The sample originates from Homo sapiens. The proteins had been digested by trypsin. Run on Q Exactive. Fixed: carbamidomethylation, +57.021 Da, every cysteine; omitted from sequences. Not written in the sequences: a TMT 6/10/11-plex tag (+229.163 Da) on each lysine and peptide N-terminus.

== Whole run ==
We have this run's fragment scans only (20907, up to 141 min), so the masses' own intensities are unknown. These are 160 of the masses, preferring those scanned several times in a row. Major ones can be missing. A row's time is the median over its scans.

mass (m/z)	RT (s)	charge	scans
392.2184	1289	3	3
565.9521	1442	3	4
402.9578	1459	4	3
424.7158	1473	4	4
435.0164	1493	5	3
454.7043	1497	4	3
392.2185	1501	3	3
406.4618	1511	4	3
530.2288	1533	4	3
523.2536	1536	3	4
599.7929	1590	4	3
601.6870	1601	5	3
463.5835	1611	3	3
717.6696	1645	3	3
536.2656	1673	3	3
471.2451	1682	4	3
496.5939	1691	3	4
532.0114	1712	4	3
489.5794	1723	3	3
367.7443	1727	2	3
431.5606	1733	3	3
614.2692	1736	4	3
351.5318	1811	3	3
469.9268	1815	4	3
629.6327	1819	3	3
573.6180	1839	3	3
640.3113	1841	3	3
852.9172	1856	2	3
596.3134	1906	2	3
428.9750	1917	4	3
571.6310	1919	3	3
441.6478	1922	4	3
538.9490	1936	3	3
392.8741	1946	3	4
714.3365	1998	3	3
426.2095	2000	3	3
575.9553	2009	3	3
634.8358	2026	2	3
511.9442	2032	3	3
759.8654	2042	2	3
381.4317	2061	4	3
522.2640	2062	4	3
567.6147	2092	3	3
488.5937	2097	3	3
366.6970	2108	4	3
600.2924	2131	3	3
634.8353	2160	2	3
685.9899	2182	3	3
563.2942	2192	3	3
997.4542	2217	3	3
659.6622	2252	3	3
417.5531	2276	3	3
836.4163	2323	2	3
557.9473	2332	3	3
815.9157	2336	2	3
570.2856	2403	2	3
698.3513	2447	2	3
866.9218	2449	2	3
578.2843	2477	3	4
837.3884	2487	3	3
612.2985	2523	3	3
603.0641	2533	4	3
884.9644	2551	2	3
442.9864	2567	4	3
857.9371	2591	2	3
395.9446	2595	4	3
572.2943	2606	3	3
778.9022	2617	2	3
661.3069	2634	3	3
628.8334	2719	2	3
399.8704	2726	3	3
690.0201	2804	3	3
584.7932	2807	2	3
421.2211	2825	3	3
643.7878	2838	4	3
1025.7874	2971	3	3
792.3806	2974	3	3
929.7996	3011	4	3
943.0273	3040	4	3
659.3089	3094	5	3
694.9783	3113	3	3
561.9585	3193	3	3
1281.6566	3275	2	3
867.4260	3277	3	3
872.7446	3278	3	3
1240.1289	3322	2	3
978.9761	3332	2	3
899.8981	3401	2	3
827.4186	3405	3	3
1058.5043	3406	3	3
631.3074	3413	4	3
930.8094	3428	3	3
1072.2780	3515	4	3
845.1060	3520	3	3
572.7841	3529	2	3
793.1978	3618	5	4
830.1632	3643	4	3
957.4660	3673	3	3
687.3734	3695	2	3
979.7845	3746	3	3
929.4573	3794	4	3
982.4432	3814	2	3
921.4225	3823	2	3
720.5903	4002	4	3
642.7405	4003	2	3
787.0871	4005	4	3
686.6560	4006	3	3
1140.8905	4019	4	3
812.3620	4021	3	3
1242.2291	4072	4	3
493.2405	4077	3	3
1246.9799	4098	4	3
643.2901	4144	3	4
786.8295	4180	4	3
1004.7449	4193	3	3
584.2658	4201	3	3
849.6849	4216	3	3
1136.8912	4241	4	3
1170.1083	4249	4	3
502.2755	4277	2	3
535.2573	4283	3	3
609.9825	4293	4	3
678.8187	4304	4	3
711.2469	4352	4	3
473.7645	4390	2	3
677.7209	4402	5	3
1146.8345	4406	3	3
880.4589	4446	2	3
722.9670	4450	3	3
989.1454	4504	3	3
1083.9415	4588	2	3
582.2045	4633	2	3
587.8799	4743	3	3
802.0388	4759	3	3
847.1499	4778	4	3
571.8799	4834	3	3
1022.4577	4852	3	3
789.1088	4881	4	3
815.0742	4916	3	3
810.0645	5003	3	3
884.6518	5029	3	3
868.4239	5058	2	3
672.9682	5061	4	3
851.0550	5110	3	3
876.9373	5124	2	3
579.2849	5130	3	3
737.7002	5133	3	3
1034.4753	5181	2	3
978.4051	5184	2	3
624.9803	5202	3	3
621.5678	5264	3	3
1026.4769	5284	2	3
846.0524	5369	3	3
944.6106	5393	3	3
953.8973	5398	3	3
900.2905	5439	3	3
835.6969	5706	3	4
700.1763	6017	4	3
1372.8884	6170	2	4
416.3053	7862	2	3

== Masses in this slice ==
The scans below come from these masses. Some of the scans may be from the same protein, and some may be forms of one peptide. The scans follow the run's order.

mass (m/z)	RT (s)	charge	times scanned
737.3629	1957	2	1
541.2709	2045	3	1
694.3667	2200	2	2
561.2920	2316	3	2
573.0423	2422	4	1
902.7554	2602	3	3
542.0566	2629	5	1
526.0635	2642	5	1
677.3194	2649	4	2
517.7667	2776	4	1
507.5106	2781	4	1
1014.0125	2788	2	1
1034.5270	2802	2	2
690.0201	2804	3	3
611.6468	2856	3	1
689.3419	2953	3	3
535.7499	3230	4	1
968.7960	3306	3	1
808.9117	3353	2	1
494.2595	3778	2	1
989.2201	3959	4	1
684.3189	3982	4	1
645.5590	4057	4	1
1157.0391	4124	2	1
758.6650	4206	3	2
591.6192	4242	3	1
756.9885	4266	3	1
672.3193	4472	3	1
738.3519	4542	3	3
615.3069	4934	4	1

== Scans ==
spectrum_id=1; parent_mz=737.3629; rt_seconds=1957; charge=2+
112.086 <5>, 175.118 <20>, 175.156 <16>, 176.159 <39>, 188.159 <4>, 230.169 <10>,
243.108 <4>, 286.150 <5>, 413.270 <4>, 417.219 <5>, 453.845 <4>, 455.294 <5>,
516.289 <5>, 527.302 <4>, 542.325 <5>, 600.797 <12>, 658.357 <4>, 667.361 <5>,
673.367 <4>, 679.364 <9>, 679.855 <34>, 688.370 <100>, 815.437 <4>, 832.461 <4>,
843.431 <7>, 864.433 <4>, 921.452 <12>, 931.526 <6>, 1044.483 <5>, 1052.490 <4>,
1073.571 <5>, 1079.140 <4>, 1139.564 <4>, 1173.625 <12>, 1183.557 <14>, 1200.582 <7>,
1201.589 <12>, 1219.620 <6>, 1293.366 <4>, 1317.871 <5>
Explained peaks:
y1: 175.118
y4: 417.219
y5: 516.289
y8: 864.433
y9: 921.452
y2-NH3: 286.150
b2-H3PO4: 455.294
b9-H3PO4: 1073.571
p-H3PO4^2+: 688.370
internal GQG: 243.108
R-NH3 immonium: 112.086
cleaved tag: 230.169
Top candidate: S[+79.9663]RGQGYVGGQR (99%)
Source protein: Heterogeneous nuclear ribonucleoprotein U-like protein 2 (HNRNPUL2, Q1KMD3)

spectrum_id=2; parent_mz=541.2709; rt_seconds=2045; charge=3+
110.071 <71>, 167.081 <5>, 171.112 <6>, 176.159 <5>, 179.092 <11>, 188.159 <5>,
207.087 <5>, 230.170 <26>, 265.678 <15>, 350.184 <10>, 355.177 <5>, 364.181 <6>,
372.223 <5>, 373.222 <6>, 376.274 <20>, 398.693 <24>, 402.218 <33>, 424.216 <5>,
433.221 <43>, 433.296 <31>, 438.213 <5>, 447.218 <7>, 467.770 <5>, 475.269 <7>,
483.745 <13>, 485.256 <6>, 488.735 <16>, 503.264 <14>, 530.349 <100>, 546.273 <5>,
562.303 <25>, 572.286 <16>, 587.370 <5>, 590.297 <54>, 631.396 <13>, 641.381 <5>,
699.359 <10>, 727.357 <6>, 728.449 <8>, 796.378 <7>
Explained peaks:
y1: 376.274
y2: 433.296
y3: 530.349
y3^2+: 265.678
y4: 631.396
y5: 728.449
b2: 402.218
b3: 503.264
b4: 590.297
b5: 727.357
b5^2+: 364.181
y7-H3PO4^2+: 467.770
b3-H2O: 485.256
b4-H2O: 572.286
b5-H2O^2+: 355.177
b6-H3PO4: 796.378
b6-H3PO4^2+: 398.693
b7-H3PO4^2+: 447.218
b9-H3PO4^2+: 546.273
a3: 475.269
a4: 562.303
a5: 699.359
H immonium: 110.071
cleaved tag: 230.170
Top candidate: GDTSHS[+79.9663]PTPGK (99%)
Source protein: CTTNBP2 N-terminal-like protein (CTTNBP2NL, Q9P2B4)

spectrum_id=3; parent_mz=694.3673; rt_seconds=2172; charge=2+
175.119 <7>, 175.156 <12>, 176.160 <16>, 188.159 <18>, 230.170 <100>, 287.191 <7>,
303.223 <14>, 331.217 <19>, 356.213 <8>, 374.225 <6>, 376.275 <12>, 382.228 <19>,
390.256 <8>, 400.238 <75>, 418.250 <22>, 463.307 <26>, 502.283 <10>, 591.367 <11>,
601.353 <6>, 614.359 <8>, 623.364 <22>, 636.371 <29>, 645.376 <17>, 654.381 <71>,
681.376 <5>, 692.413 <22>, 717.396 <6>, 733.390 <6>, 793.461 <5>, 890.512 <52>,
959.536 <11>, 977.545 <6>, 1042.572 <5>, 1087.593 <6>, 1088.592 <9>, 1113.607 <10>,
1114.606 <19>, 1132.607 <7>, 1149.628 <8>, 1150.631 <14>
Explained peaks:
y1: 376.275
y2: 463.307
y3: 591.367
y4: 692.413
y5: 793.461
y6: 890.512
b1: 331.217
y7-H3PO4: 959.536
b2-H3PO4: 400.238
a1: 303.223
p-H3PO4^2+: 645.376
cleaved tag: 230.170
Top candidate: TS[+79.9663]PTTQSK (98%)
Source protein: Telomere-associated protein RIF1 (RIF1, Q5UIP0)

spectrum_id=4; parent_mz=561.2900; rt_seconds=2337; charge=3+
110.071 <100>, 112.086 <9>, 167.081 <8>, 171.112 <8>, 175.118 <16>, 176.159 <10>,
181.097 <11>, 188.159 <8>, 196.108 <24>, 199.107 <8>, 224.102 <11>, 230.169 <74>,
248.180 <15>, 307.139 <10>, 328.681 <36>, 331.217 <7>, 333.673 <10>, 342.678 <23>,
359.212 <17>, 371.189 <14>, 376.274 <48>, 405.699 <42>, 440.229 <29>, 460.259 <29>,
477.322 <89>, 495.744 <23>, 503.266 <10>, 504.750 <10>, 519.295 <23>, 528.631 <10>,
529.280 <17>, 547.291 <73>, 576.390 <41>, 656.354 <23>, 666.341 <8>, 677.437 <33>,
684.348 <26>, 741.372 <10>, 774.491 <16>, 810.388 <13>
Explained peaks:
y1: 376.274
y2: 477.322
y3: 576.390
y4: 677.437
y5: 774.491
b1: 359.212
b2: 460.259
b3: 547.291
b4: 684.348
b4^2+: 342.678
b5: 741.372
b5^2+: 371.189
b3-H2O: 529.280
b4-H2O: 666.341
b4-H2O^2+: 333.673
b6-H3PO4: 810.388
b6-H3PO4^2+: 405.699
b8-H3PO4^2+: 504.750
a1: 331.217
a3: 519.295
a4: 656.354
p-H3PO4^3+: 528.631
internal PT-CO: 171.112
internal PT-H2O: 181.097
internal PT: 199.107
H immonium: 110.071
cleaved tag: 230.169
Top candidate: ETSHGS[+79.9663]PTVTK (99%)
Source protein: Nuclear receptor coactivator 7 (NCOA7, Q8NI08)

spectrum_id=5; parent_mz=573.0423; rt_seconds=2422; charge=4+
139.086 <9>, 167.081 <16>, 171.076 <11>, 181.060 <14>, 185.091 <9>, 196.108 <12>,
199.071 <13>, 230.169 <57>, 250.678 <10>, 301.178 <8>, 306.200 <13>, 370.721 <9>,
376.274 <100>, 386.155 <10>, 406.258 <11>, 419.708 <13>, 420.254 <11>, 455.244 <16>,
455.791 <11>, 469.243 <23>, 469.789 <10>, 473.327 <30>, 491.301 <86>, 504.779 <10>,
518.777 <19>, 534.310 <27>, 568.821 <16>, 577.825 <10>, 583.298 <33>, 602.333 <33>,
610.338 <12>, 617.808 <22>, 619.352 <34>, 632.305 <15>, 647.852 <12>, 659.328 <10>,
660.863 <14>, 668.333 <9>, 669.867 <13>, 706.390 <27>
Explained peaks:
y1: 376.274
y2: 491.301
y4: 706.390
b4^2+: 419.708
b5^2+: 469.243
b6^2+: 518.777
b7^2+: 583.298
y3-NH3: 602.333
y3-H2O^2+: 301.178
b3-H3PO4^2+: 306.200
b4-H3PO4^2+: 370.721
b5-H3PO4^2+: 420.254
b6-H3PO4^2+: 469.789
b7-H3PO4^2+: 534.310
b8-H3PO4^2+: 577.825
b8-H2O^2+: 617.808
b9-H2O^2+: 668.333
cleaved tag: 230.169
Top candidate: RRS[+79.9663]EVVESTTESQDK (99%)
Source protein: Telomere-associated protein RIF1 (RIF1, Q5UIP0)

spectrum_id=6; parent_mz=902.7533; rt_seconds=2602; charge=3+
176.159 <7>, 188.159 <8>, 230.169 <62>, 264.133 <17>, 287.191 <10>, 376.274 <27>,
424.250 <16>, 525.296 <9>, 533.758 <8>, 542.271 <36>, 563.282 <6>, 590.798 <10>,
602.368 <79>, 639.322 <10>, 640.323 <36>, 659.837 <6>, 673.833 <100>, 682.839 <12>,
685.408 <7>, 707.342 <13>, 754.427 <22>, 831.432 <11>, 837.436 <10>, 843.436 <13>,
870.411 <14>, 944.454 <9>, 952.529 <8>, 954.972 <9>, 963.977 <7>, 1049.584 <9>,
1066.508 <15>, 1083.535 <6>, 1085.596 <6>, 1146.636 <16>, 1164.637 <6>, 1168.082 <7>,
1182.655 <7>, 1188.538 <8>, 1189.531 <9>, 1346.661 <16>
Explained peaks:
y1: 376.274
y3: 602.368
b1: 287.191
b2: 424.250
b3: 525.296
b4: 640.323
b6: 870.411
b8: 1083.535
b8^2+: 542.271
b9^2+: 590.798
b10^2+: 639.322
y4-H3PO4: 685.408
y9-H3PO4: 1164.637
b8-NH3: 1066.508
b8-NH3^2+: 533.758
b11-H3PO4: 1346.661
b11-H3PO4^2+: 673.833
cleaved tag: 230.169
Top candidate: GHTDTEGRPPS[+79.9663]PPPTST[+79.9663]PEK (65%) or GHTDTEGRPPS[+79.9663]PPPT[+79.9663]STPEK (25%) or GHTDTEGRPPS[+79.9663]PPPTS[+79.9663]TPEK (5%)
Source protein: Heat shock factor protein 1 (HSF1, Q00613)

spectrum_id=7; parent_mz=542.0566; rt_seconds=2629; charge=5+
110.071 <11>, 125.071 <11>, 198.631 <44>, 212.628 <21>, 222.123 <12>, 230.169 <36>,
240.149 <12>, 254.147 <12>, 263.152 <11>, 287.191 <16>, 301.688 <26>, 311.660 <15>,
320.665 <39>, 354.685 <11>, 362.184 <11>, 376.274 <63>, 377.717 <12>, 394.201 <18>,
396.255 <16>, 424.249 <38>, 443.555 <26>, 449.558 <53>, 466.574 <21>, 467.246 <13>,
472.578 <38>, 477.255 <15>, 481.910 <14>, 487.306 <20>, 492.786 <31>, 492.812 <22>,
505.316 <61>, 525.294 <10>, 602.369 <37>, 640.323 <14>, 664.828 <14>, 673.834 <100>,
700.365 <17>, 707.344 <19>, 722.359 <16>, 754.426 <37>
Explained peaks:
y1: 376.274
y2: 505.316
y3: 602.369
y3^2+: 301.688
b1: 287.191
b2: 424.249
b2^2+: 212.628
b3: 525.294
b3^2+: 263.152
b4: 640.323
b4^2+: 320.665
y2-H2O: 487.306
b3-H2O^2+: 254.147
b4-H2O^2+: 311.660
b5-H3PO4^2+: 362.184
b11-H3PO4^2+: 673.834
b12-H3PO4^2+: 722.359
a2: 396.255
H immonium: 110.071
cleaved tag: 230.169
Top candidate: GHTDT[+79.9663]EGRPPSPPPTST[+79.9663]PEK (25%) or GHTDTEGRPPS[+79.9663]PPPTST[+79.9663]PEK (25%) or GHTDT[+79.9663]EGRPPSPPPTS[+79.9663]TPEK (15%) or GHTDTEGRPPS[+79.9663]PPPTS[+79.9663]TPEK (10%)
Source protein: Heat shock factor protein 1 (HSF1, Q00613), if the peptide is right

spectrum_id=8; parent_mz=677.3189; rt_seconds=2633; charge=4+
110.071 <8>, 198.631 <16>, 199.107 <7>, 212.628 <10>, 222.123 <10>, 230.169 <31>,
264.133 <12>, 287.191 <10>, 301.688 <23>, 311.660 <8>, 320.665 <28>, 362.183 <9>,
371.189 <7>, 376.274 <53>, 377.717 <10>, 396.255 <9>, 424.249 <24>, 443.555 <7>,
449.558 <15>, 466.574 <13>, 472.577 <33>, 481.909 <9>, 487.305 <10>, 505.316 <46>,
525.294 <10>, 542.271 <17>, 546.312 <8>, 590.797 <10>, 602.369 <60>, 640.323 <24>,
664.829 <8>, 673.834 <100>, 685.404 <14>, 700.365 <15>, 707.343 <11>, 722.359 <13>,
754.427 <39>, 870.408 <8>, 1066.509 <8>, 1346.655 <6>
Explained peaks:
y1: 376.274
y2: 505.316
y3: 602.369
y3^2+: 301.688
b1: 287.191
b2: 424.249
b2^2+: 212.628
b3: 525.294
b4: 640.323
b4^2+: 320.665
b5^2+: 371.189
b6: 870.408
b8^2+: 542.271
b9^2+: 590.797
y2-H2O: 487.305
y4-H3PO4: 685.404
b4-H2O^2+: 311.660
b5-H2O^2+: 362.183
b8-NH3: 1066.509
b11-H3PO4: 1346.655
b11-H3PO4^2+: 673.834
b12-H3PO4^2+: 722.359
a2: 396.255
internal PT: 199.107
H immonium: 110.071
cleaved tag: 230.169
Top candidate: GHTDTEGRPPS[+79.9663]PPPTST[+79.9663]PEK (85%) or GHTDTEGRPPS[+79.9663]PPPT[+79.9663]STPEK (10%)
Source protein: Heat shock factor protein 1 (HSF1, Q00613)

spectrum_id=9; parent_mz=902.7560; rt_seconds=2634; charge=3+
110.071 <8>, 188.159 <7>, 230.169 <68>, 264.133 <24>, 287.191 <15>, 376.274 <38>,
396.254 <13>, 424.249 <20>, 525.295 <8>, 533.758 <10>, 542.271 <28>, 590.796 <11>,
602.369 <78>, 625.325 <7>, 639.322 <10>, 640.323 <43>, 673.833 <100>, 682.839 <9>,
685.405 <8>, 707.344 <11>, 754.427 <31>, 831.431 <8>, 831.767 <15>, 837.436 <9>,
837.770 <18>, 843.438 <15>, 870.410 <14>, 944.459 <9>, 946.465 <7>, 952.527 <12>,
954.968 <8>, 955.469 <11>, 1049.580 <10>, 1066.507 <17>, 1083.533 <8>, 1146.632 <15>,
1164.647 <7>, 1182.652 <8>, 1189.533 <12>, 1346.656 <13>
The same neutral mass as scan 8, in a different charge state and at about the same time. Recurring here: scan 8's b2, b3, b4, b6, b8^2+, b9^2+, y1 and y3.
Explained peaks:
y1: 376.274
y3: 602.369
b1: 287.191
b2: 424.249
b3: 525.295
b4: 640.323
b6: 870.410
b8: 1083.533
b8^2+: 542.271
b9^2+: 590.796
b10^2+: 639.322
y4-H3PO4: 685.405
y9-H3PO4: 1164.647
b8-NH3: 1066.507
b8-NH3^2+: 533.758
b11-H3PO4: 1346.656
b11-H3PO4^2+: 673.833
a2: 396.254
H immonium: 110.071
cleaved tag: 230.169
Top candidate: GHTDTEGRPPS[+79.9663]PPPTST[+79.9663]PEK (65%) or GHTDTEGRPPS[+79.9663]PPPT[+79.9663]STPEK (25%) or GHTDTEGRPPS[+79.9663]PPPTS[+79.9663]TPEK (5%)
Source protein: Heat shock factor protein 1 (HSF1, Q00613)

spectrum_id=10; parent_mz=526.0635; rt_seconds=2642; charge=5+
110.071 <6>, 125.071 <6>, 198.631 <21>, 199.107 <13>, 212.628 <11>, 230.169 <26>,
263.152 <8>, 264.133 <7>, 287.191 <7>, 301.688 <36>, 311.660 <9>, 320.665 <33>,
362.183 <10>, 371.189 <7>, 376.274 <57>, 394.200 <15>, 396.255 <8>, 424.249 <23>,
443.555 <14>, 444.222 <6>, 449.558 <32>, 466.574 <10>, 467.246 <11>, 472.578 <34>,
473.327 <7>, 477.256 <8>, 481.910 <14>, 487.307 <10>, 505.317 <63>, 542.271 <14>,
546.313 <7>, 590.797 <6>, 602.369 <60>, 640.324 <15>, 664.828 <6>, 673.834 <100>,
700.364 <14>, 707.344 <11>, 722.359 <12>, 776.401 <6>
Against scan 8, the neutral mass is about 79.97 Da lighter. Recurring here: that scan's b4^2+, b5^2+, b8^2+, b9^2+, y1, y2, y3 and y3^2+.
Explained peaks:
y1: 376.274
y2: 505.317
y3: 602.369
y3^2+: 301.688
b1: 287.191
b2: 424.249
b2^2+: 212.628
b3^2+: 263.152
b4: 640.324
b4^2+: 320.665
b5^2+: 371.189
b8^2+: 542.271
b9^2+: 590.797
b9^3+: 394.200
y2-H2O: 487.307
b4-H2O^2+: 311.660
b5-H2O^2+: 362.183
b11-H3PO4^2+: 673.834
b12-H3PO4^2+: 722.359
a2: 396.255
internal PT: 199.107
internal TEGR: 444.222
H immonium: 110.071
cleaved tag: 230.169
Top candidate: GHTDTEGRPPS[+79.9663]PPPTSTPEK (98%)
Source protein: Heat shock factor protein 1 (HSF1, Q00613)

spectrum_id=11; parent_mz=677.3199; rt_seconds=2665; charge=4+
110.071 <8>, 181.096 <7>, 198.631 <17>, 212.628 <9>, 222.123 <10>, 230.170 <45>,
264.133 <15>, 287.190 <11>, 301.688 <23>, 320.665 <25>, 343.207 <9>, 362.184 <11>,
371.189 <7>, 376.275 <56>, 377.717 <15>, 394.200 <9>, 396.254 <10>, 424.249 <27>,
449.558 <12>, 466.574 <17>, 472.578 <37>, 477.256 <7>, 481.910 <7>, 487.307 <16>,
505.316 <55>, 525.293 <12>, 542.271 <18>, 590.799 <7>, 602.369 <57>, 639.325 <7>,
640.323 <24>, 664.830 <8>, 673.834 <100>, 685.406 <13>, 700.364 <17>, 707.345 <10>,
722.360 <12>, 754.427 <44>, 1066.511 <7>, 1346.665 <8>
The same precursor as scan 8. Recurring here: that scan's b4^2+, b5^2+, b8^2+, b9^2+, y1, y2, y3 and y3^2+.
Explained peaks:
y1: 376.275
y2: 505.316
y3: 602.369
y3^2+: 301.688
b1: 287.190
b2: 424.249
b2^2+: 212.628
b3: 525.293
b4: 640.323
b4^2+: 320.665
b5^2+: 371.189
b8^2+: 542.271
b9^2+: 590.799
b9^3+: 394.200
b10^2+: 639.325
y2-H2O: 487.307
y4-H3PO4: 685.406
y4-H3PO4^2+: 343.207
b5-H2O^2+: 362.184
b8-NH3: 1066.511
b11-H3PO4: 1346.665
b11-H3PO4^2+: 673.834
b12-H3PO4^2+: 722.360
a2: 396.254
H immonium: 110.071
cleaved tag: 230.170
Top candidate: GHTDTEGRPPS[+79.9663]PPPTST[+79.9663]PEK (95%)
Source protein: Heat shock factor protein 1 (HSF1, Q00613)

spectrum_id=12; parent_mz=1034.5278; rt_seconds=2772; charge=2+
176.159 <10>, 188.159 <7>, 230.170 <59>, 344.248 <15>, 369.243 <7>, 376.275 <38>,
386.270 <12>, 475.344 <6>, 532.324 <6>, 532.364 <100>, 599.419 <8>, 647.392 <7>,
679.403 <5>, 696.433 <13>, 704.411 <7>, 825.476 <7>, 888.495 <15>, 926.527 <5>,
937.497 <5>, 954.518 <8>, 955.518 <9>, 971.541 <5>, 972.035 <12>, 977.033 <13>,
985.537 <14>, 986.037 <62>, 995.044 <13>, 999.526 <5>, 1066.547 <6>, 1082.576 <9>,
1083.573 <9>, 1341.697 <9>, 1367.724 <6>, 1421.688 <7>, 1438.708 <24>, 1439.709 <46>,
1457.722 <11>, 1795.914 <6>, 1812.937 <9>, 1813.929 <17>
Explained peaks:
y1: 376.275
y2: 475.344
y3: 532.364
y4: 647.392
y5: 704.411
y7: 888.495
b1: 386.270
y8-NH3: 999.526
b4-H3PO4: 696.433
b5-H3PO4: 825.476
b6-H3PO4: 954.518
b7-H3PO4: 1082.576
b11-H3PO4: 1438.708
a3: 599.419
p-H3PO4^2+: 985.537
cleaved tag: 230.170
b6-H3PO4 M+1: 955.518
b7-H3PO4 M+1: 1083.573
Top candidate: RQLS[+79.9663]EEQPSGN[+0.9840]GVK (90%)
Source protein: mRNA (2'-O-methyladenosine-N(6)-)-methyltransferase (PCIF1, Q9H4Z3)

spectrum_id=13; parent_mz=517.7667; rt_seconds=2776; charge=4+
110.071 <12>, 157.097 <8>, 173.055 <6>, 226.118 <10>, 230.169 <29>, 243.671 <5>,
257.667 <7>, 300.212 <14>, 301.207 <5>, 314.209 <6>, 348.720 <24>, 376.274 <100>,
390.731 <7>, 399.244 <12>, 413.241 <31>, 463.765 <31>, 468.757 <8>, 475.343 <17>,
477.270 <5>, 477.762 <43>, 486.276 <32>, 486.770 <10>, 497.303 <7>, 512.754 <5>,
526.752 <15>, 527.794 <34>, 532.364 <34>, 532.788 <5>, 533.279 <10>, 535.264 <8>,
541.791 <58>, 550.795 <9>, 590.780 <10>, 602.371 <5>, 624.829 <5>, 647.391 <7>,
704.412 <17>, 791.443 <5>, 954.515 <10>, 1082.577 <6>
Same neutral mass as scan 12, in a different charge state and at about the same time. The peaks in common include that scan's y1, y2, y3, y4 and y5.
Explained peaks:
y1: 376.274
y2: 475.343
y3: 532.364
y4: 647.391
y5: 704.412
y6: 791.443
b2^2+: 257.667
b3^2+: 314.209
b6^2+: 526.752
b7^2+: 590.780
b2-NH3: 497.303
b4-H3PO4^2+: 348.720
b5-H3PO4^2+: 413.241
b6-H3PO4: 954.515
b6-H3PO4^2+: 477.762
b7-H3PO4: 1082.577
b7-H3PO4^2+: 541.791
internal GV: 157.097
internal GN[+0.9840]: 173.055
internal QP: 226.118
cleaved tag: 230.169
Top candidate: RQLS[+79.9663]EEQPSGN[+0.9840]GVK (90%)
Source protein: mRNA (2'-O-methyladenosine-N(6)-)-methyltransferase (PCIF1, Q9H4Z3)

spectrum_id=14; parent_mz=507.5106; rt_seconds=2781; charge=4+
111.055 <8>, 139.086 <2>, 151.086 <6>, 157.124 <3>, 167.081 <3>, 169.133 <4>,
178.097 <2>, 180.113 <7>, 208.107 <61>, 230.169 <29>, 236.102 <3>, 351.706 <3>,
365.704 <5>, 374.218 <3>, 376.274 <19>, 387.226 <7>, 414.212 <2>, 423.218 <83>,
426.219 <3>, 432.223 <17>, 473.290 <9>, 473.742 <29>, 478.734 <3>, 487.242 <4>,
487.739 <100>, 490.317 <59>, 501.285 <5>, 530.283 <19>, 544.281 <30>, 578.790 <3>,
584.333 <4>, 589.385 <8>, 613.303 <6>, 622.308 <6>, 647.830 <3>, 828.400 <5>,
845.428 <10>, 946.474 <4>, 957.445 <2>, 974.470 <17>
Explained peaks:
y1: 376.274
y2: 490.317
y3: 589.385
b4^2+: 365.704
b5: 845.428
b5^2+: 423.218
b6: 974.470
b6^2+: 487.739
b7^2+: 544.281
y2-NH3: 473.290
b3-NH3: 584.333
b5-NH3: 828.400
b5-H2O^2+: 414.212
b6-NH3: 957.445
b6-H2O^2+: 478.734
b8-H3PO4^2+: 578.790
b9-H3PO4^2+: 622.308
a6: 946.474
cleaved tag: 230.169
Top candidate: RSQEDEIS[+79.9663]SPVNK (65%) or RSQEDEISS[+79.9663]PVNK (30%)
Source protein: Telomere-associated protein RIF1 (RIF1, Q5UIP0)

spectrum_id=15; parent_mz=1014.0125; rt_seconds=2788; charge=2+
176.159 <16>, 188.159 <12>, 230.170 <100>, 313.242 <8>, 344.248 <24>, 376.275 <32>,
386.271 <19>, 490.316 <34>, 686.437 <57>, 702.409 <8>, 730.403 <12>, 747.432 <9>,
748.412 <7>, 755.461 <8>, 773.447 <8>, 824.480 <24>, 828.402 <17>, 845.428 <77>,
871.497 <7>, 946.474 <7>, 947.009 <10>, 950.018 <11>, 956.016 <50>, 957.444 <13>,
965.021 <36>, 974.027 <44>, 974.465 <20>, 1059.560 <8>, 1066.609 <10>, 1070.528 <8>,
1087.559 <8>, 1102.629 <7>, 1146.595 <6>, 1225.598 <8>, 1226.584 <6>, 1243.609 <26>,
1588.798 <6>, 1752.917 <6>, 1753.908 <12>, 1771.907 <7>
Explained peaks:
y1: 376.275
y2: 490.316
y4: 686.437
b1: 386.271
b4: 730.403
b5: 845.428
b6: 974.465
b7: 1087.559
y5-H3PO4: 755.461
b5-NH3: 828.402
b6-NH3: 957.444
b7-NH3: 1070.528
b9-H3PO4: 1243.609
a4: 702.409
a6: 946.474
a7: 1059.560
p-H3PO4^2+: 965.021
cleaved tag: 230.170
Top candidate: RSQEDEISS[+79.9663]PVNK (95%)
Source protein: Telomere-associated protein RIF1 (RIF1, Q5UIP0)

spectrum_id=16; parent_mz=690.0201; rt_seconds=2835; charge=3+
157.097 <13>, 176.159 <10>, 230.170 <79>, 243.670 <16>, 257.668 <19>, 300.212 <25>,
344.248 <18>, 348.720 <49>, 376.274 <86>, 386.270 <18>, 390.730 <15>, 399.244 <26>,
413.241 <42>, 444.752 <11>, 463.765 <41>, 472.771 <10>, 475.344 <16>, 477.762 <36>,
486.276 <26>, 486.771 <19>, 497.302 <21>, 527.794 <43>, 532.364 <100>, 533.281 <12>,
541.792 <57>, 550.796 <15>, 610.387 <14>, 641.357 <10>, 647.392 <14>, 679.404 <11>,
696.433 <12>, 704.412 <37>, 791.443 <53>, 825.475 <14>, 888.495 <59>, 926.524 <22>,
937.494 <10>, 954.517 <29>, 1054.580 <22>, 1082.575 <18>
Explained peaks:
y1: 376.274
y2: 475.344
y3: 532.364
b1: 386.270
b2^2+: 257.668
b2-NH3: 497.302
b3-NH3: 610.387
b4-H3PO4: 696.433
b4-H3PO4^2+: 348.720
b5-H3PO4: 825.475
b5-H3PO4^2+: 413.241
b6-H3PO4: 954.517
b6-H3PO4^2+: 477.762
b7-H3PO4: 1082.575
b7-H3PO4^2+: 541.792
internal GV: 157.097
cleaved tag: 230.170
Top candidate: RQLS[+79.9663]EEQPSGNGVK as its M+1 isotope (90%) or RQLSEEQPS[+79.9663]GN[+0.9840]GVK (10%)
Source protein: mRNA (2'-O-methyladenosine-N(6)-)-methyltransferase (PCIF1, Q9H4Z3)

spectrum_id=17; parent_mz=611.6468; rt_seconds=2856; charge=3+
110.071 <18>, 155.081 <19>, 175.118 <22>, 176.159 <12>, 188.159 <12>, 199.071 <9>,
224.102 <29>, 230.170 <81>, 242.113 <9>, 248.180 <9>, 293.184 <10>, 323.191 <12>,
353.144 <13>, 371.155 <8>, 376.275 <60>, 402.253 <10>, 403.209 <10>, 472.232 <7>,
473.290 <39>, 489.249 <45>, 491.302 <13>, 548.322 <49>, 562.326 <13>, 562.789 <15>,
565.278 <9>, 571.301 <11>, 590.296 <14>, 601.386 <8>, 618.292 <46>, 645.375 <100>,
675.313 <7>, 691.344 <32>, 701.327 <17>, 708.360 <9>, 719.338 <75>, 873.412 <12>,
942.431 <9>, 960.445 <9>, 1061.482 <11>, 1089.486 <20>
Explained peaks:
y1: 376.275
y2: 491.302
y3: 548.322
y4: 645.375
y4^2+: 323.191
b3: 489.249
b4: 618.292
b5: 719.338
b7: 873.412
b8: 960.445
b9: 1089.486
y2-H2O: 473.290
b5-H2O: 701.327
b8-H2O: 942.431
a4: 590.296
a5: 691.344
internal PG: 155.081
internal PGS-H2O: 224.102
internal PGS: 242.113
internal PGSE: 371.155
cleaved tag: 230.170
Top candidate: SGDETPGSEVPGDK (99%)
Source protein: Heterogeneous nuclear ribonucleoprotein U-like protein 2 (HNRNPUL2, Q1KMD3)

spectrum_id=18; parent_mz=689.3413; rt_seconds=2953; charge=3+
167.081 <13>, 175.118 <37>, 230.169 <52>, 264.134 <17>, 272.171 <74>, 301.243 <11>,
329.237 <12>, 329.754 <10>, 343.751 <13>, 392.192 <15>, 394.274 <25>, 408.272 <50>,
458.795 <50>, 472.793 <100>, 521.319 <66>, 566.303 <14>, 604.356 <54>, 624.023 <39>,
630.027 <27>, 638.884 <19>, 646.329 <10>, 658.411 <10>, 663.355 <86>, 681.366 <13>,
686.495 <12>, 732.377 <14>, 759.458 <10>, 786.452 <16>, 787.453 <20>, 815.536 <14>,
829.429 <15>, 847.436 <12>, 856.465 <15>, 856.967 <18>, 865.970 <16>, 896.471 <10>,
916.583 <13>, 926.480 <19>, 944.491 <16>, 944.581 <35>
Explained peaks:
y1: 175.118
y2: 272.171
b1: 329.237
b2: 686.495
b2^2+: 343.751
b3: 815.536
b3^2+: 408.272
b4: 944.581
b4^2+: 472.793
b5^2+: 521.319
y5-H3PO4: 566.303
y6-H3PO4: 663.355
b7-H3PO4^2+: 604.356
a1: 301.243
a4: 916.583
cleaved tag: 230.169
Top candidate: VKEEPPS[+79.9663]PPQS[+79.9663]PR (99%)
Source protein: Heat shock factor protein 1 (HSF1, Q00613)

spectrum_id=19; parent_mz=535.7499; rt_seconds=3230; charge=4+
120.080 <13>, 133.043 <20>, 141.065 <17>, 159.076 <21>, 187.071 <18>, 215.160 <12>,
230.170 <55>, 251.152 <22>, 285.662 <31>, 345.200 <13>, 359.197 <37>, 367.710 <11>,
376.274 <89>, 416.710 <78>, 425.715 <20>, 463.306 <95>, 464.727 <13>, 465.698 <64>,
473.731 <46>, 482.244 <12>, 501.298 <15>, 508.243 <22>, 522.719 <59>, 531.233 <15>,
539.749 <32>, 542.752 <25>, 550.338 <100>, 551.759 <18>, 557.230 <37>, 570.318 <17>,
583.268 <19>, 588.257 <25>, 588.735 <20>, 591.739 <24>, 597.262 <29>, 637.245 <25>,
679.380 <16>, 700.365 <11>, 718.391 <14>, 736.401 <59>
Explained peaks:
y1: 376.274
y2: 463.306
y3: 550.338
y4: 679.380
y5: 736.401
b2: 501.298
b2^2+: 251.152
b5^2+: 465.698
b6^2+: 522.719
y5-H2O: 718.391
b3-H3PO4: 570.318
b3-H3PO4^2+: 285.662
b4-H3PO4^2+: 359.197
b5-H3PO4^2+: 416.710
b6-H3PO4^2+: 473.731
b8-H3PO4^2+: 597.262
b8-H2O^2+: 637.245
internal GE-CO: 159.076
internal GE: 187.071
F immonium: 120.080
C(cam) immonium: 133.043
cleaved tag: 230.170
Top candidate: RDS[+79.9663]FDNCSLGESSK (99%)
Source protein: Telomere-associated protein RIF1 (RIF1, Q5UIP0)

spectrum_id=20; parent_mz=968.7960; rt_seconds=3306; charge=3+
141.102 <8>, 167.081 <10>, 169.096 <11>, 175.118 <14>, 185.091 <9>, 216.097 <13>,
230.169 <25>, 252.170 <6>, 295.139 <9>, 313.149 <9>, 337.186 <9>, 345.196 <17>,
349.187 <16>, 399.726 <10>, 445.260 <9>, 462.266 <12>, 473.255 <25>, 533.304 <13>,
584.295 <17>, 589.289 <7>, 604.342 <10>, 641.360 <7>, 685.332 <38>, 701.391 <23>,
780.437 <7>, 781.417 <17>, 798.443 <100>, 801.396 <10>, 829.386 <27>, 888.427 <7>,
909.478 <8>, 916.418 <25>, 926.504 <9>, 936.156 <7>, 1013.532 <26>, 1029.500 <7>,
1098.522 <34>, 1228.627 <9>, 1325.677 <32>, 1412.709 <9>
Explained peaks:
y1: 175.118
y4: 462.266
y5: 533.304
y6: 604.342
y7: 701.391
y8: 798.443
y8^2+: 399.726
y9: 926.504
y10: 1013.532
y12: 1228.627
y13: 1325.677
y14: 1412.709
b1: 345.196
b2: 473.255
b4: 685.332
b6: 829.386
b7: 916.418
b8: 1029.500
y8-H2O: 780.437
y8-NH3: 781.417
y9-NH3: 909.478
b9-H3PO4: 1098.522
a2: 445.260
a6: 801.396
a7: 888.427
internal PA-CO: 141.102
internal SP-H2O: 167.081
internal PA: 169.096
internal SP: 185.091
internal QS: 216.097
internal QSP-H2O: 295.139
internal QSP: 313.149
internal PPAA: 337.186
cleaved tag: 230.169
Top candidate: DQPDGSSLS[+79.9663]PAQSPSQSQPPAASSLR (85%)
Source protein: Myosin phosphatase Rho-interacting protein (MPRIP, Q6WCQ1)

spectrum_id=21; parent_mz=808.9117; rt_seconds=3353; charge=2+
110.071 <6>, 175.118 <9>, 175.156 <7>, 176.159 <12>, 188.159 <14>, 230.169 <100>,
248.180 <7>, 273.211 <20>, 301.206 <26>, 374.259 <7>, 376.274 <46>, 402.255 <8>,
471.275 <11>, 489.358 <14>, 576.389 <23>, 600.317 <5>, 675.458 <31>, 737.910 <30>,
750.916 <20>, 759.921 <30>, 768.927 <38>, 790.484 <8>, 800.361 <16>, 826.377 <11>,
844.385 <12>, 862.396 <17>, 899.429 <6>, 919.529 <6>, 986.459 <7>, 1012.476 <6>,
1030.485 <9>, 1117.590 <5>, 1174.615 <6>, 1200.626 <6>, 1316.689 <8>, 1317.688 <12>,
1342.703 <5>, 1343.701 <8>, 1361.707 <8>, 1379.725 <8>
Explained peaks:
y1: 376.274
y2: 489.358
y3: 576.389
y4: 675.458
y5: 790.484
y6: 919.529
b1: 301.206
b2: 402.255
y8-H3PO4: 1117.590
b3-H3PO4: 471.275
b4-H3PO4: 600.317
b6-H3PO4: 844.385
b8-H3PO4: 1030.485
a1: 273.211
a2: 374.259
p-H3PO4^2+: 759.921
cleaved tag: 230.169
Top candidate: ATS[+79.9663]EEDVSIK (99%)
Source protein: Telomere-associated protein RIF1 (RIF1, Q5UIP0)

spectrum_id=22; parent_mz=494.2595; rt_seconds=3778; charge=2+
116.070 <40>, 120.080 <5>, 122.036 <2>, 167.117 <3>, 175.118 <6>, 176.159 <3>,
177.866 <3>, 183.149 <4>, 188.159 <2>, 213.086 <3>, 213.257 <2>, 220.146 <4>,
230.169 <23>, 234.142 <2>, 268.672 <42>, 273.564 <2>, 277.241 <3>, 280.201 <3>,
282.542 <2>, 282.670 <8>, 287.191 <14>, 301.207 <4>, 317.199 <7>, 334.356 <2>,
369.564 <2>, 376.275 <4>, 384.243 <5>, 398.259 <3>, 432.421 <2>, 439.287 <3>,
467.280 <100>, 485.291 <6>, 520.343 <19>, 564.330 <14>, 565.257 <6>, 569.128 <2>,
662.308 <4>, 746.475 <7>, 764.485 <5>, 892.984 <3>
Explained peaks:
y1: 116.070
b1: 287.191
b2: 384.243
b3: 565.257
b4: 662.308
b3-H3PO4: 467.280
b4-H3PO4: 564.330
cleaved tag: 230.169
Top candidate: GPT[+79.9663]PPLP (99%)
Source protein: AT-rich interactive domain-containing protein 5B (ARID5B, Q14865)

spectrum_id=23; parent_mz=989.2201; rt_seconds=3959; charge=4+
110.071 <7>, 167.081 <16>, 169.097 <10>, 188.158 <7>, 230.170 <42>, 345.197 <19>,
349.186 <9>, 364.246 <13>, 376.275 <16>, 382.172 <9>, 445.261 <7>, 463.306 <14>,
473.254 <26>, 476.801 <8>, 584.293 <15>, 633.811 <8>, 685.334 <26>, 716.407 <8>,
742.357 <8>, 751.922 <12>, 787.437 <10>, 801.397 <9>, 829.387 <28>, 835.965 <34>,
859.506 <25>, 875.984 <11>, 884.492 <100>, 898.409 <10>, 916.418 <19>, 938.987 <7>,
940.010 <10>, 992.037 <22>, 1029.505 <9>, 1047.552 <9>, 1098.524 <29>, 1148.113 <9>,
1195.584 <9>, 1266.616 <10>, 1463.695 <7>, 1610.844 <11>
Compared with scan 20, this peptide measures about 1049.49 Da heavier. Shared peaks include that scan's b1, b2, b4, b6, b7 and b8.
Explained peaks:
y1: 376.275
y2: 463.306
y6: 859.506
y11^2+: 716.407
y12^2+: 751.922
y13^2+: 787.437
y14^2+: 835.965
y15^2+: 884.492
y17^2+: 992.037
y20^2+: 1148.113
b1: 345.197
b2: 473.254
b4: 685.334
b5: 742.357
b6: 829.387
b7: 916.418
b8: 1029.505
y15-NH3^2+: 875.984
y16-NH3^2+: 940.010
y18-NH3^2+: 1047.552
b7-H2O: 898.409
b9-H3PO4: 1098.524
b10-H3PO4: 1195.584
b11-H3PO4: 1266.616
a2: 445.261
a6: 801.397
internal PA: 169.097
cleaved tag: 230.170
Top candidate: DQPDGSSLS[+79.9663]PAQS[+79.9663]PSQSQPPAASSLREPGLESK (95%)
Source protein: Myosin phosphatase Rho-interacting protein (MPRIP, Q6WCQ1)

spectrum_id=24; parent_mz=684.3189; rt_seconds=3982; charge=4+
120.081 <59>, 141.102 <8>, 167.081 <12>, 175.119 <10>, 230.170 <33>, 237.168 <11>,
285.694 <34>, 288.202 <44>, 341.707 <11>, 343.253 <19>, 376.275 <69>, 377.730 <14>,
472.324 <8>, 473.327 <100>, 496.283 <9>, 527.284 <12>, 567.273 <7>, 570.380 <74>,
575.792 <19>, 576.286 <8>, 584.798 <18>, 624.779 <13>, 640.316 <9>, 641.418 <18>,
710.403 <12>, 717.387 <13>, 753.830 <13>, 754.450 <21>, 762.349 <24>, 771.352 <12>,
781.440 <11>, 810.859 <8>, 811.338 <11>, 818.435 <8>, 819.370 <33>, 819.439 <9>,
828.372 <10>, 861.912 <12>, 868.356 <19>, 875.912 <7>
Explained peaks:
y1: 376.275
y2: 473.327
y2^2+: 237.168
y3: 570.380
y3^2+: 285.694
y4: 641.418
b4-H3PO4: 754.450
b4-H3PO4^2+: 377.730
b7-H3PO4^2+: 567.273
b8-H3PO4^2+: 624.779
b10-H3PO4^2+: 753.830
b11-H3PO4^2+: 811.338
b12-H3PO4^2+: 868.356
F immonium: 120.081
cleaved tag: 230.170
Top candidate: ERRT[+79.9663]PS[+79.9663]DDEEDNLFAPPK (99%)
Source protein: WASH complex subunit 2A (WASHC2A, Q641Q2) (or a close relative)

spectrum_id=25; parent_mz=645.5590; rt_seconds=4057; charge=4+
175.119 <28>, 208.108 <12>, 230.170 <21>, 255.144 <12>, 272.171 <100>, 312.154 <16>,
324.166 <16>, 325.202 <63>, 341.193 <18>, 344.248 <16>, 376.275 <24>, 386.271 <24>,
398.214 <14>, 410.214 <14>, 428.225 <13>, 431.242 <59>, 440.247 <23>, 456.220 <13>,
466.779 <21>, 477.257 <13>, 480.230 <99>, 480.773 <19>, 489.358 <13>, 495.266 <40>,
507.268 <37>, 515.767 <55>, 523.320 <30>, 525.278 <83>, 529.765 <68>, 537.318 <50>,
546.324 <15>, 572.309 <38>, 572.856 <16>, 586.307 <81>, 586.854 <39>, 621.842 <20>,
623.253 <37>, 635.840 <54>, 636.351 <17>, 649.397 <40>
Explained peaks:
y1: 175.119
y2: 272.171
y5: 623.253
b1: 386.271
b6^2+: 480.230
b7^2+: 529.765
b8^2+: 586.307
b9^2+: 635.840
y2-NH3: 255.144
y3-H3PO4: 341.193
y4-H3PO4: 428.225
y5-H3PO4: 525.278
b4-H3PO4: 649.397
b4-H3PO4^2+: 325.202
b6-H3PO4^2+: 431.242
b7-H3PO4^2+: 480.773
b8-H3PO4^2+: 537.318
b9-H3PO4^2+: 586.854
internal PDV: 312.154
cleaved tag: 230.170
Top candidate: RPPS[+79.9663]PDVIVLSDNEQPSS[+79.9663]PR (98%)
Source protein: Transcriptional repressor p66-alpha (GATAD2A, Q86YP4)

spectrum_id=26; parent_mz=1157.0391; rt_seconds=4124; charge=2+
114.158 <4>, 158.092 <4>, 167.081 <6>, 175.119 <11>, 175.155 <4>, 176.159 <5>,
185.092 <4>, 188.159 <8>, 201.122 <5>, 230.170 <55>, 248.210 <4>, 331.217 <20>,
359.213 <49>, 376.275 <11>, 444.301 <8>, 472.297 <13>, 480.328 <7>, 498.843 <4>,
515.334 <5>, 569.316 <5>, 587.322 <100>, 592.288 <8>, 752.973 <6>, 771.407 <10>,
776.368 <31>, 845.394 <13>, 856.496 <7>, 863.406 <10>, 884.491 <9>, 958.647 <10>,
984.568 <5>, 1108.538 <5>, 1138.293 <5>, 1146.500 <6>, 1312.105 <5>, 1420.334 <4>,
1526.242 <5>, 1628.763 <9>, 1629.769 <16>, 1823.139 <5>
Explained peaks:
y1: 175.119
y5: 592.288
y7: 776.368
b1: 359.213
b2: 472.297
b3: 587.322
b5: 771.407
b6: 884.491
y1-NH3: 158.092
y8-H3PO4: 845.394
y16-H3PO4: 1628.763
b3-H2O: 569.316
a1: 331.217
a2: 444.301
a6: 856.496
internal PS-H2O: 167.081
internal PS: 185.092
internal SL: 201.122
cleaved tag: 230.170
y16-H3PO4 M+1: 1629.769
Top candidate: ELDPSLVSANDS[+79.9663]PSGMQTR (60%) or ELDPSLVS[+79.9663]ANDSPSGMQTR (35%)
Source protein: Telomere-associated protein RIF1 (RIF1, Q5UIP0)

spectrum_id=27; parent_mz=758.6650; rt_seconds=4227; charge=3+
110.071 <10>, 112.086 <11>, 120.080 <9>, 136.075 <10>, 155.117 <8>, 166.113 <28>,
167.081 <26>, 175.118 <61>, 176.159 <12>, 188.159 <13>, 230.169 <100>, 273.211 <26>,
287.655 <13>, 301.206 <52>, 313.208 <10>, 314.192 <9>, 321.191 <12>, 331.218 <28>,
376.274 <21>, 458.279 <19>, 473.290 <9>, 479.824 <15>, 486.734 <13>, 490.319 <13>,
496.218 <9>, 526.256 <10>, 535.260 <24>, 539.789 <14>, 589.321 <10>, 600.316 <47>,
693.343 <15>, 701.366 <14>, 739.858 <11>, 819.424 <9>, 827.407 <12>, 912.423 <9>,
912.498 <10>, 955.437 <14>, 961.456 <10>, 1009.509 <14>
Explained peaks:
y1: 175.118
y2: 331.218
y2^2+: 166.113
y4^2+: 287.655
y7^2+: 486.734
y8^2+: 535.260
b1: 301.206
b4: 600.316
b5: 701.366
y2-H2O: 313.208
y2-NH3: 314.192
y7-NH3: 955.437
y8-H2O^2+: 526.256
b7-H3PO4: 827.407
a1: 273.211
internal PPWD: 496.218
R-NH3 immonium: 112.086
cleaved tag: 230.169
Top candidate: APSDTGS[+79.9663]LS[+79.9663]PPWDQDRR (95%)
Source protein: Melanoma inhibitory activity protein 2 (MIA2, Q96PC5)

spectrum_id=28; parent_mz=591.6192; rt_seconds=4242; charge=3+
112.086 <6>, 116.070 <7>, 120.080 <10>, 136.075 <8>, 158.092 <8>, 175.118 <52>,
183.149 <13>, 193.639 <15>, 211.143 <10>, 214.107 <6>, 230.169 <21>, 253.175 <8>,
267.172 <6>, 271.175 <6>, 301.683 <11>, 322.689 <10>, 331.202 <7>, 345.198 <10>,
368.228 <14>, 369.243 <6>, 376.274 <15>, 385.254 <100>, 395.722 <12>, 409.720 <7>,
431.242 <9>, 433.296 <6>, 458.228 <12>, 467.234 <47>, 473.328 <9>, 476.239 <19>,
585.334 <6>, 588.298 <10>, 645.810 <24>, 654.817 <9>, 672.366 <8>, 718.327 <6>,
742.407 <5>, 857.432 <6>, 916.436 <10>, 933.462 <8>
Explained peaks:
y1: 175.118
y3: 385.254
y6: 742.407
y7: 857.432
b1^2+: 193.639
b2^2+: 267.172
y1-NH3: 158.092
y2-NH3: 271.175
y3-NH3: 368.228
b3-H3PO4^2+: 301.683
b4-H3PO4^2+: 345.198
b5-H3PO4^2+: 409.720
b6-H3PO4: 933.462
b6-H3PO4^2+: 467.234
b8-H3PO4^2+: 588.298
b9-H3PO4^2+: 645.810
internal PL-CO: 183.149
internal PL: 211.143
R-NH3 immonium: 112.086
F immonium: 120.080
cleaved tag: 230.169
Top candidate: RFS[+79.9663]SEDLEDPLR (85%) or RFSS[+79.9663]EDLEDPLR (10%)
Source protein: Fas-binding factor 1 (FBF1, Q8TES7)

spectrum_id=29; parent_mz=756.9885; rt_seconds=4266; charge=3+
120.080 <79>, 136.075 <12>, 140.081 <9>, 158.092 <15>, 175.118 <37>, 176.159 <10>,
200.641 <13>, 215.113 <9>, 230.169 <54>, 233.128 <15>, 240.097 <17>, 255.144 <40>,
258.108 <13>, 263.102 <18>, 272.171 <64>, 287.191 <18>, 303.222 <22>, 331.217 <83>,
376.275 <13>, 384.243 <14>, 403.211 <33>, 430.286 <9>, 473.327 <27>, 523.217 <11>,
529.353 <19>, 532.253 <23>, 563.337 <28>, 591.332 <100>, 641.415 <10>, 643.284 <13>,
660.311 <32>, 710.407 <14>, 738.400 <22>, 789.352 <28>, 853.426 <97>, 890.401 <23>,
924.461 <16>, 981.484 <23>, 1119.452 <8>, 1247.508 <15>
Explained peaks:
y1: 175.118
y2: 272.171
y3: 403.211
y4: 532.253
y5: 660.311
y6: 789.352
y7: 890.401
b1: 331.217
b3: 591.332
b4: 738.400
b5: 853.426
b6: 924.461
b7: 981.484
y1-NH3: 158.092
y2-NH3: 255.144
y5-NH3: 643.284
y9-H3PO4: 1119.452
y11-H3PO4: 1247.508
a1: 303.222
a3: 563.337
a4: 710.407
internal EQ-H2O: 240.097
internal EQ: 258.108
internal FD: 263.102
internal PYFD: 523.217
F immonium: 120.080
Y immonium: 136.075
cleaved tag: 230.169
Top candidate: TPYFDAGAS[+79.9663]CTEQEMPR (95%)
Source protein: Nectin-2 (NECTIN2, Q92692)

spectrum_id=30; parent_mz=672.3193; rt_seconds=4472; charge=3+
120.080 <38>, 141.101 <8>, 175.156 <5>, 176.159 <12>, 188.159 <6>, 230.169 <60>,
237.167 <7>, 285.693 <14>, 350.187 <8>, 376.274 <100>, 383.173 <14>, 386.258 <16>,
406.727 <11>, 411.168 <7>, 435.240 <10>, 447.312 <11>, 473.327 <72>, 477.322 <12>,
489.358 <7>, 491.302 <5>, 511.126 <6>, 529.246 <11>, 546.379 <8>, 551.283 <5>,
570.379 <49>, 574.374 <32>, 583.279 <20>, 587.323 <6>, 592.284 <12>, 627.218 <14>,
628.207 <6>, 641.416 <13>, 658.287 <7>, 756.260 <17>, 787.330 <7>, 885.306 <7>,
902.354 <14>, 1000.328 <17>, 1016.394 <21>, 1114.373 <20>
Against scan 24, the neutral mass is about 719.31 Da lighter. Shared peaks include that scan's y1, y2, y2^2+, y3, y3^2+ and y4.
Explained peaks:
y1: 376.274
y2: 473.327
y2^2+: 237.167
y3: 570.379
y3^2+: 285.693
y4: 641.416
b3: 627.218
b4: 756.260
b5: 885.306
b6: 1000.328
b7: 1114.373
b3-H3PO4: 529.246
b4-H3PO4: 658.287
b5-H3PO4: 787.330
b6-H3PO4: 902.354
b7-H3PO4: 1016.394
F immonium: 120.080
cleaved tag: 230.169
Top candidate: S[+79.9663]DDEEDNLFAPPK (99%)
Source protein: WASH complex subunit 2A (WASHC2A, Q641Q2) (or a close relative)

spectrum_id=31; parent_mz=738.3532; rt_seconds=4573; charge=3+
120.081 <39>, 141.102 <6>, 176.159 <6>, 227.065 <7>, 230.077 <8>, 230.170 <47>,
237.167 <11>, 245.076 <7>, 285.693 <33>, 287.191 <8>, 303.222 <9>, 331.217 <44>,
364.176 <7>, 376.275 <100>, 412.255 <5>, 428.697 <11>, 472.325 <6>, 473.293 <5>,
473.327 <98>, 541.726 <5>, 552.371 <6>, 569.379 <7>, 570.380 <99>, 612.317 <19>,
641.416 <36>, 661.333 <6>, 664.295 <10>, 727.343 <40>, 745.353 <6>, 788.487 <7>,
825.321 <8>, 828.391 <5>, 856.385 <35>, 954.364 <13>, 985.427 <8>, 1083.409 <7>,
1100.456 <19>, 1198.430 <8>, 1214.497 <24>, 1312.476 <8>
Relative to scan 30, this peptide measures about 198.10 Da heavier. The peaks in common include scan 30's y1, y2, y2^2+, y3, y3^2+ and y4. Moved by the same mass: scan 30's b3 to 825.321 (b5 here), b4 to 954.364 (b6 here), b5 to 1083.409 (b7 here), b6 to 1198.430 (b8 here), b7 to 1312.476 (b9 here).
Explained peaks:
y1: 376.275
y2: 473.327
y2^2+: 237.167
y3: 570.380
y3^2+: 285.693
y4: 641.416
y5: 788.487
b1: 331.217
b5: 825.321
b6: 954.364
b7: 1083.409
b8: 1198.430
b9: 1312.476
y3-H2O: 552.371
b4-H3PO4: 612.317
b5-H3PO4: 727.343
b6-H3PO4: 856.385
b7-H3PO4: 985.427
b8-H3PO4: 1100.456
b9-H3PO4: 1214.497
a1: 303.222
internal DE-H2O: 227.065
internal DN: 230.077
internal DE: 245.076
F immonium: 120.081
cleaved tag: 230.170
Top candidate: TPS[+79.9663]DDEEDNLFAPPK (95%)
Source protein: WASH complex subunit 2A (WASHC2A, Q641Q2) (or a close relative)

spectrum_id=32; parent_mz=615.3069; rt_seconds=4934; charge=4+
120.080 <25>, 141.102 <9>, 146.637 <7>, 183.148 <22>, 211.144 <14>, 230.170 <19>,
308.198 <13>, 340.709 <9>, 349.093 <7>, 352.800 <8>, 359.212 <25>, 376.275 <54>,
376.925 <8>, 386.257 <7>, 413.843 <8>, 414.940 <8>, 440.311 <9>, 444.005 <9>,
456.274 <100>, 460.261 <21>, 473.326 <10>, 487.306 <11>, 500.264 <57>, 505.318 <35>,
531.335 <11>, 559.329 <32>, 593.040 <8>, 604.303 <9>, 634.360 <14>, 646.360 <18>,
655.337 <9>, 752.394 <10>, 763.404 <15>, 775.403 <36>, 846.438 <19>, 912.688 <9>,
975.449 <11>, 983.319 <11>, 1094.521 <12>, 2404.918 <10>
Explained peaks:
y1: 376.275
y2: 505.318
y3: 634.360
y4: 763.404
b1: 359.212
b2: 460.261
b3: 559.329
b4: 646.360
b5: 775.403
b6: 846.438
y2-H2O: 487.306
y7-H3PO4: 1094.521
y8-H3PO4^2+: 604.303
a3: 531.335
internal PL-CO: 183.148
internal PL: 211.144
internal PPL: 308.198
F immonium: 120.080
cleaved tag: 230.170
Top candidate: ETVSEAPPLLFS[+79.9663]DEEEK (99%)
Source protein: WASH complex subunit 2A (WASHC2A, Q641Q2) (or a close relative)

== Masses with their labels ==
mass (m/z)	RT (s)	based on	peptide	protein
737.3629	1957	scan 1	S[+79.9663]RGQGYVGGQR	HNRNPUL2
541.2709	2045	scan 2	GDTSHS[+79.9663]PTPGK	CTTNBP2NL
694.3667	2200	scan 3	TS[+79.9663]PTTQSK	RIF1
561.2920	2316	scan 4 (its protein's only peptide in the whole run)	ETSHGS[+79.9663]PTVTK	NCOA7 (rests on one peptide)
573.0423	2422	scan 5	RRS[+79.9663]EVVESTTESQDK	RIF1
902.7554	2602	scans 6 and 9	GHTDTEGRPPS[+79.9663]PPPTST[+79.9663]PEK (site uncertain)	HSF1
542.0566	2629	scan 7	GHTDT[+79.9663]EGRPPSPPPTST[+79.9663]PEK (only a guess)	HSF1, if the peptide is right
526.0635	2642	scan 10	GHTDTEGRPPS[+79.9663]PPPTSTPEK	HSF1
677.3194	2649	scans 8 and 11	GHTDTEGRPPS[+79.9663]PPPTST[+79.9663]PEK	HSF1
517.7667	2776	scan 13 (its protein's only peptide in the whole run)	RQLS[+79.9663]EEQPSGN[+0.9840]GVK	PCIF1 (rests on one peptide)
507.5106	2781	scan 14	RSQEDEIS[+79.9663]SPVNK (site uncertain)	RIF1
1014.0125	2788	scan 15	RSQEDEISS[+79.9663]PVNK	RIF1
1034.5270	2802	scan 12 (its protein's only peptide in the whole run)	RQLS[+79.9663]EEQPSGN[+0.9840]GVK	PCIF1 (rests on one peptide)
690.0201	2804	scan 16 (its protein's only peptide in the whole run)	RQLS[+79.9663]EEQPSGNGVK as its M+1 isotope (modification uncertain)	PCIF1 (rests on one peptide)
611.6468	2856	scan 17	SGDETPGSEVPGDK	HNRNPUL2
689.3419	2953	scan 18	VKEEPPS[+79.9663]PPQS[+79.9663]PR	HSF1
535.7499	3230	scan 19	RDS[+79.9663]FDNCSLGESSK	RIF1
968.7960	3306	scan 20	DQPDGSSLS[+79.9663]PAQSPSQSQPPAASSLR	MPRIP
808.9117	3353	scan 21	ATS[+79.9663]EEDVSIK	RIF1
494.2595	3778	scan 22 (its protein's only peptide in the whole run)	GPT[+79.9663]PPLP	ARID5B (rests on one peptide)
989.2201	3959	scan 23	DQPDGSSLS[+79.9663]PAQS[+79.9663]PSQSQPPAASSLREPGLESK	MPRIP
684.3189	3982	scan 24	ERRT[+79.9663]PS[+79.9663]DDEEDNLFAPPK	WASHC2A (or a close relative)
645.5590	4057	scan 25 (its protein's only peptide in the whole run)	RPPS[+79.9663]PDVIVLSDNEQPSS[+79.9663]PR	GATAD2A (rests on one peptide)
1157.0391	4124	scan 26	ELDPSLVSANDS[+79.9663]PSGMQTR (site uncertain)	RIF1
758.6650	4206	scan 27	APSDTGS[+79.9663]LS[+79.9663]PPWDQDRR	MIA2
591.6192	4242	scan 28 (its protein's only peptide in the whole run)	RFS[+79.9663]SEDLEDPLR (site uncertain)	FBF1 (rests on one peptide)
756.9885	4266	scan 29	TPYFDAGAS[+79.9663]CTEQEMPR	NECTIN2
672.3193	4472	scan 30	S[+79.9663]DDEEDNLFAPPK	WASHC2A (or a close relative)
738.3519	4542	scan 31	TPS[+79.9663]DDEEDNLFAPPK	WASHC2A (or a close relative)
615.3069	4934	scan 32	ETVSEAPPLLFS[+79.9663]DEEEK	WASHC2A (or a close relative)

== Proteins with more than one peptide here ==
- Scans 1 and 17: 2 peptides of Heterogeneous nuclear ribonucleoprotein U-like protein 2 (HNRNPUL2, Q1KMD3). These scans cover residues 161-174 and 655-665 of its 747 residues.
- Scans 3, 5, 14, 15, 19, 21 and 26: 6 peptides of Telomere-associated protein RIF1 (RIF1, Q5UIP0). These scans cover residues 1420-1434, 1606-1615, 1686-1699, 2150-2168, 2188-2200 and 2242-2249 of its 2472 residues.
- Scans 6, 8, 9, 10, 11 and 18: 2 peptides of Heat shock factor protein 1 (HSF1, Q00613). These scans cover residues 297-309 and 353-372 of its 529 residues. Scan 7 may belong here too.
- Scans 20 and 23: 2 peptides of Myosin phosphatase Rho-interacting protein (MPRIP, Q6WCQ1). These scans cover residues 212-244 of its 1025 residues.
- Scans 24, 30, 31 and 32: 4 peptides of WASH complex subunit 2A (WASHC2A, Q641Q2). These scans cover residues 328-345 and 717-733 of its 1341 residues. Each could also come from a close relative.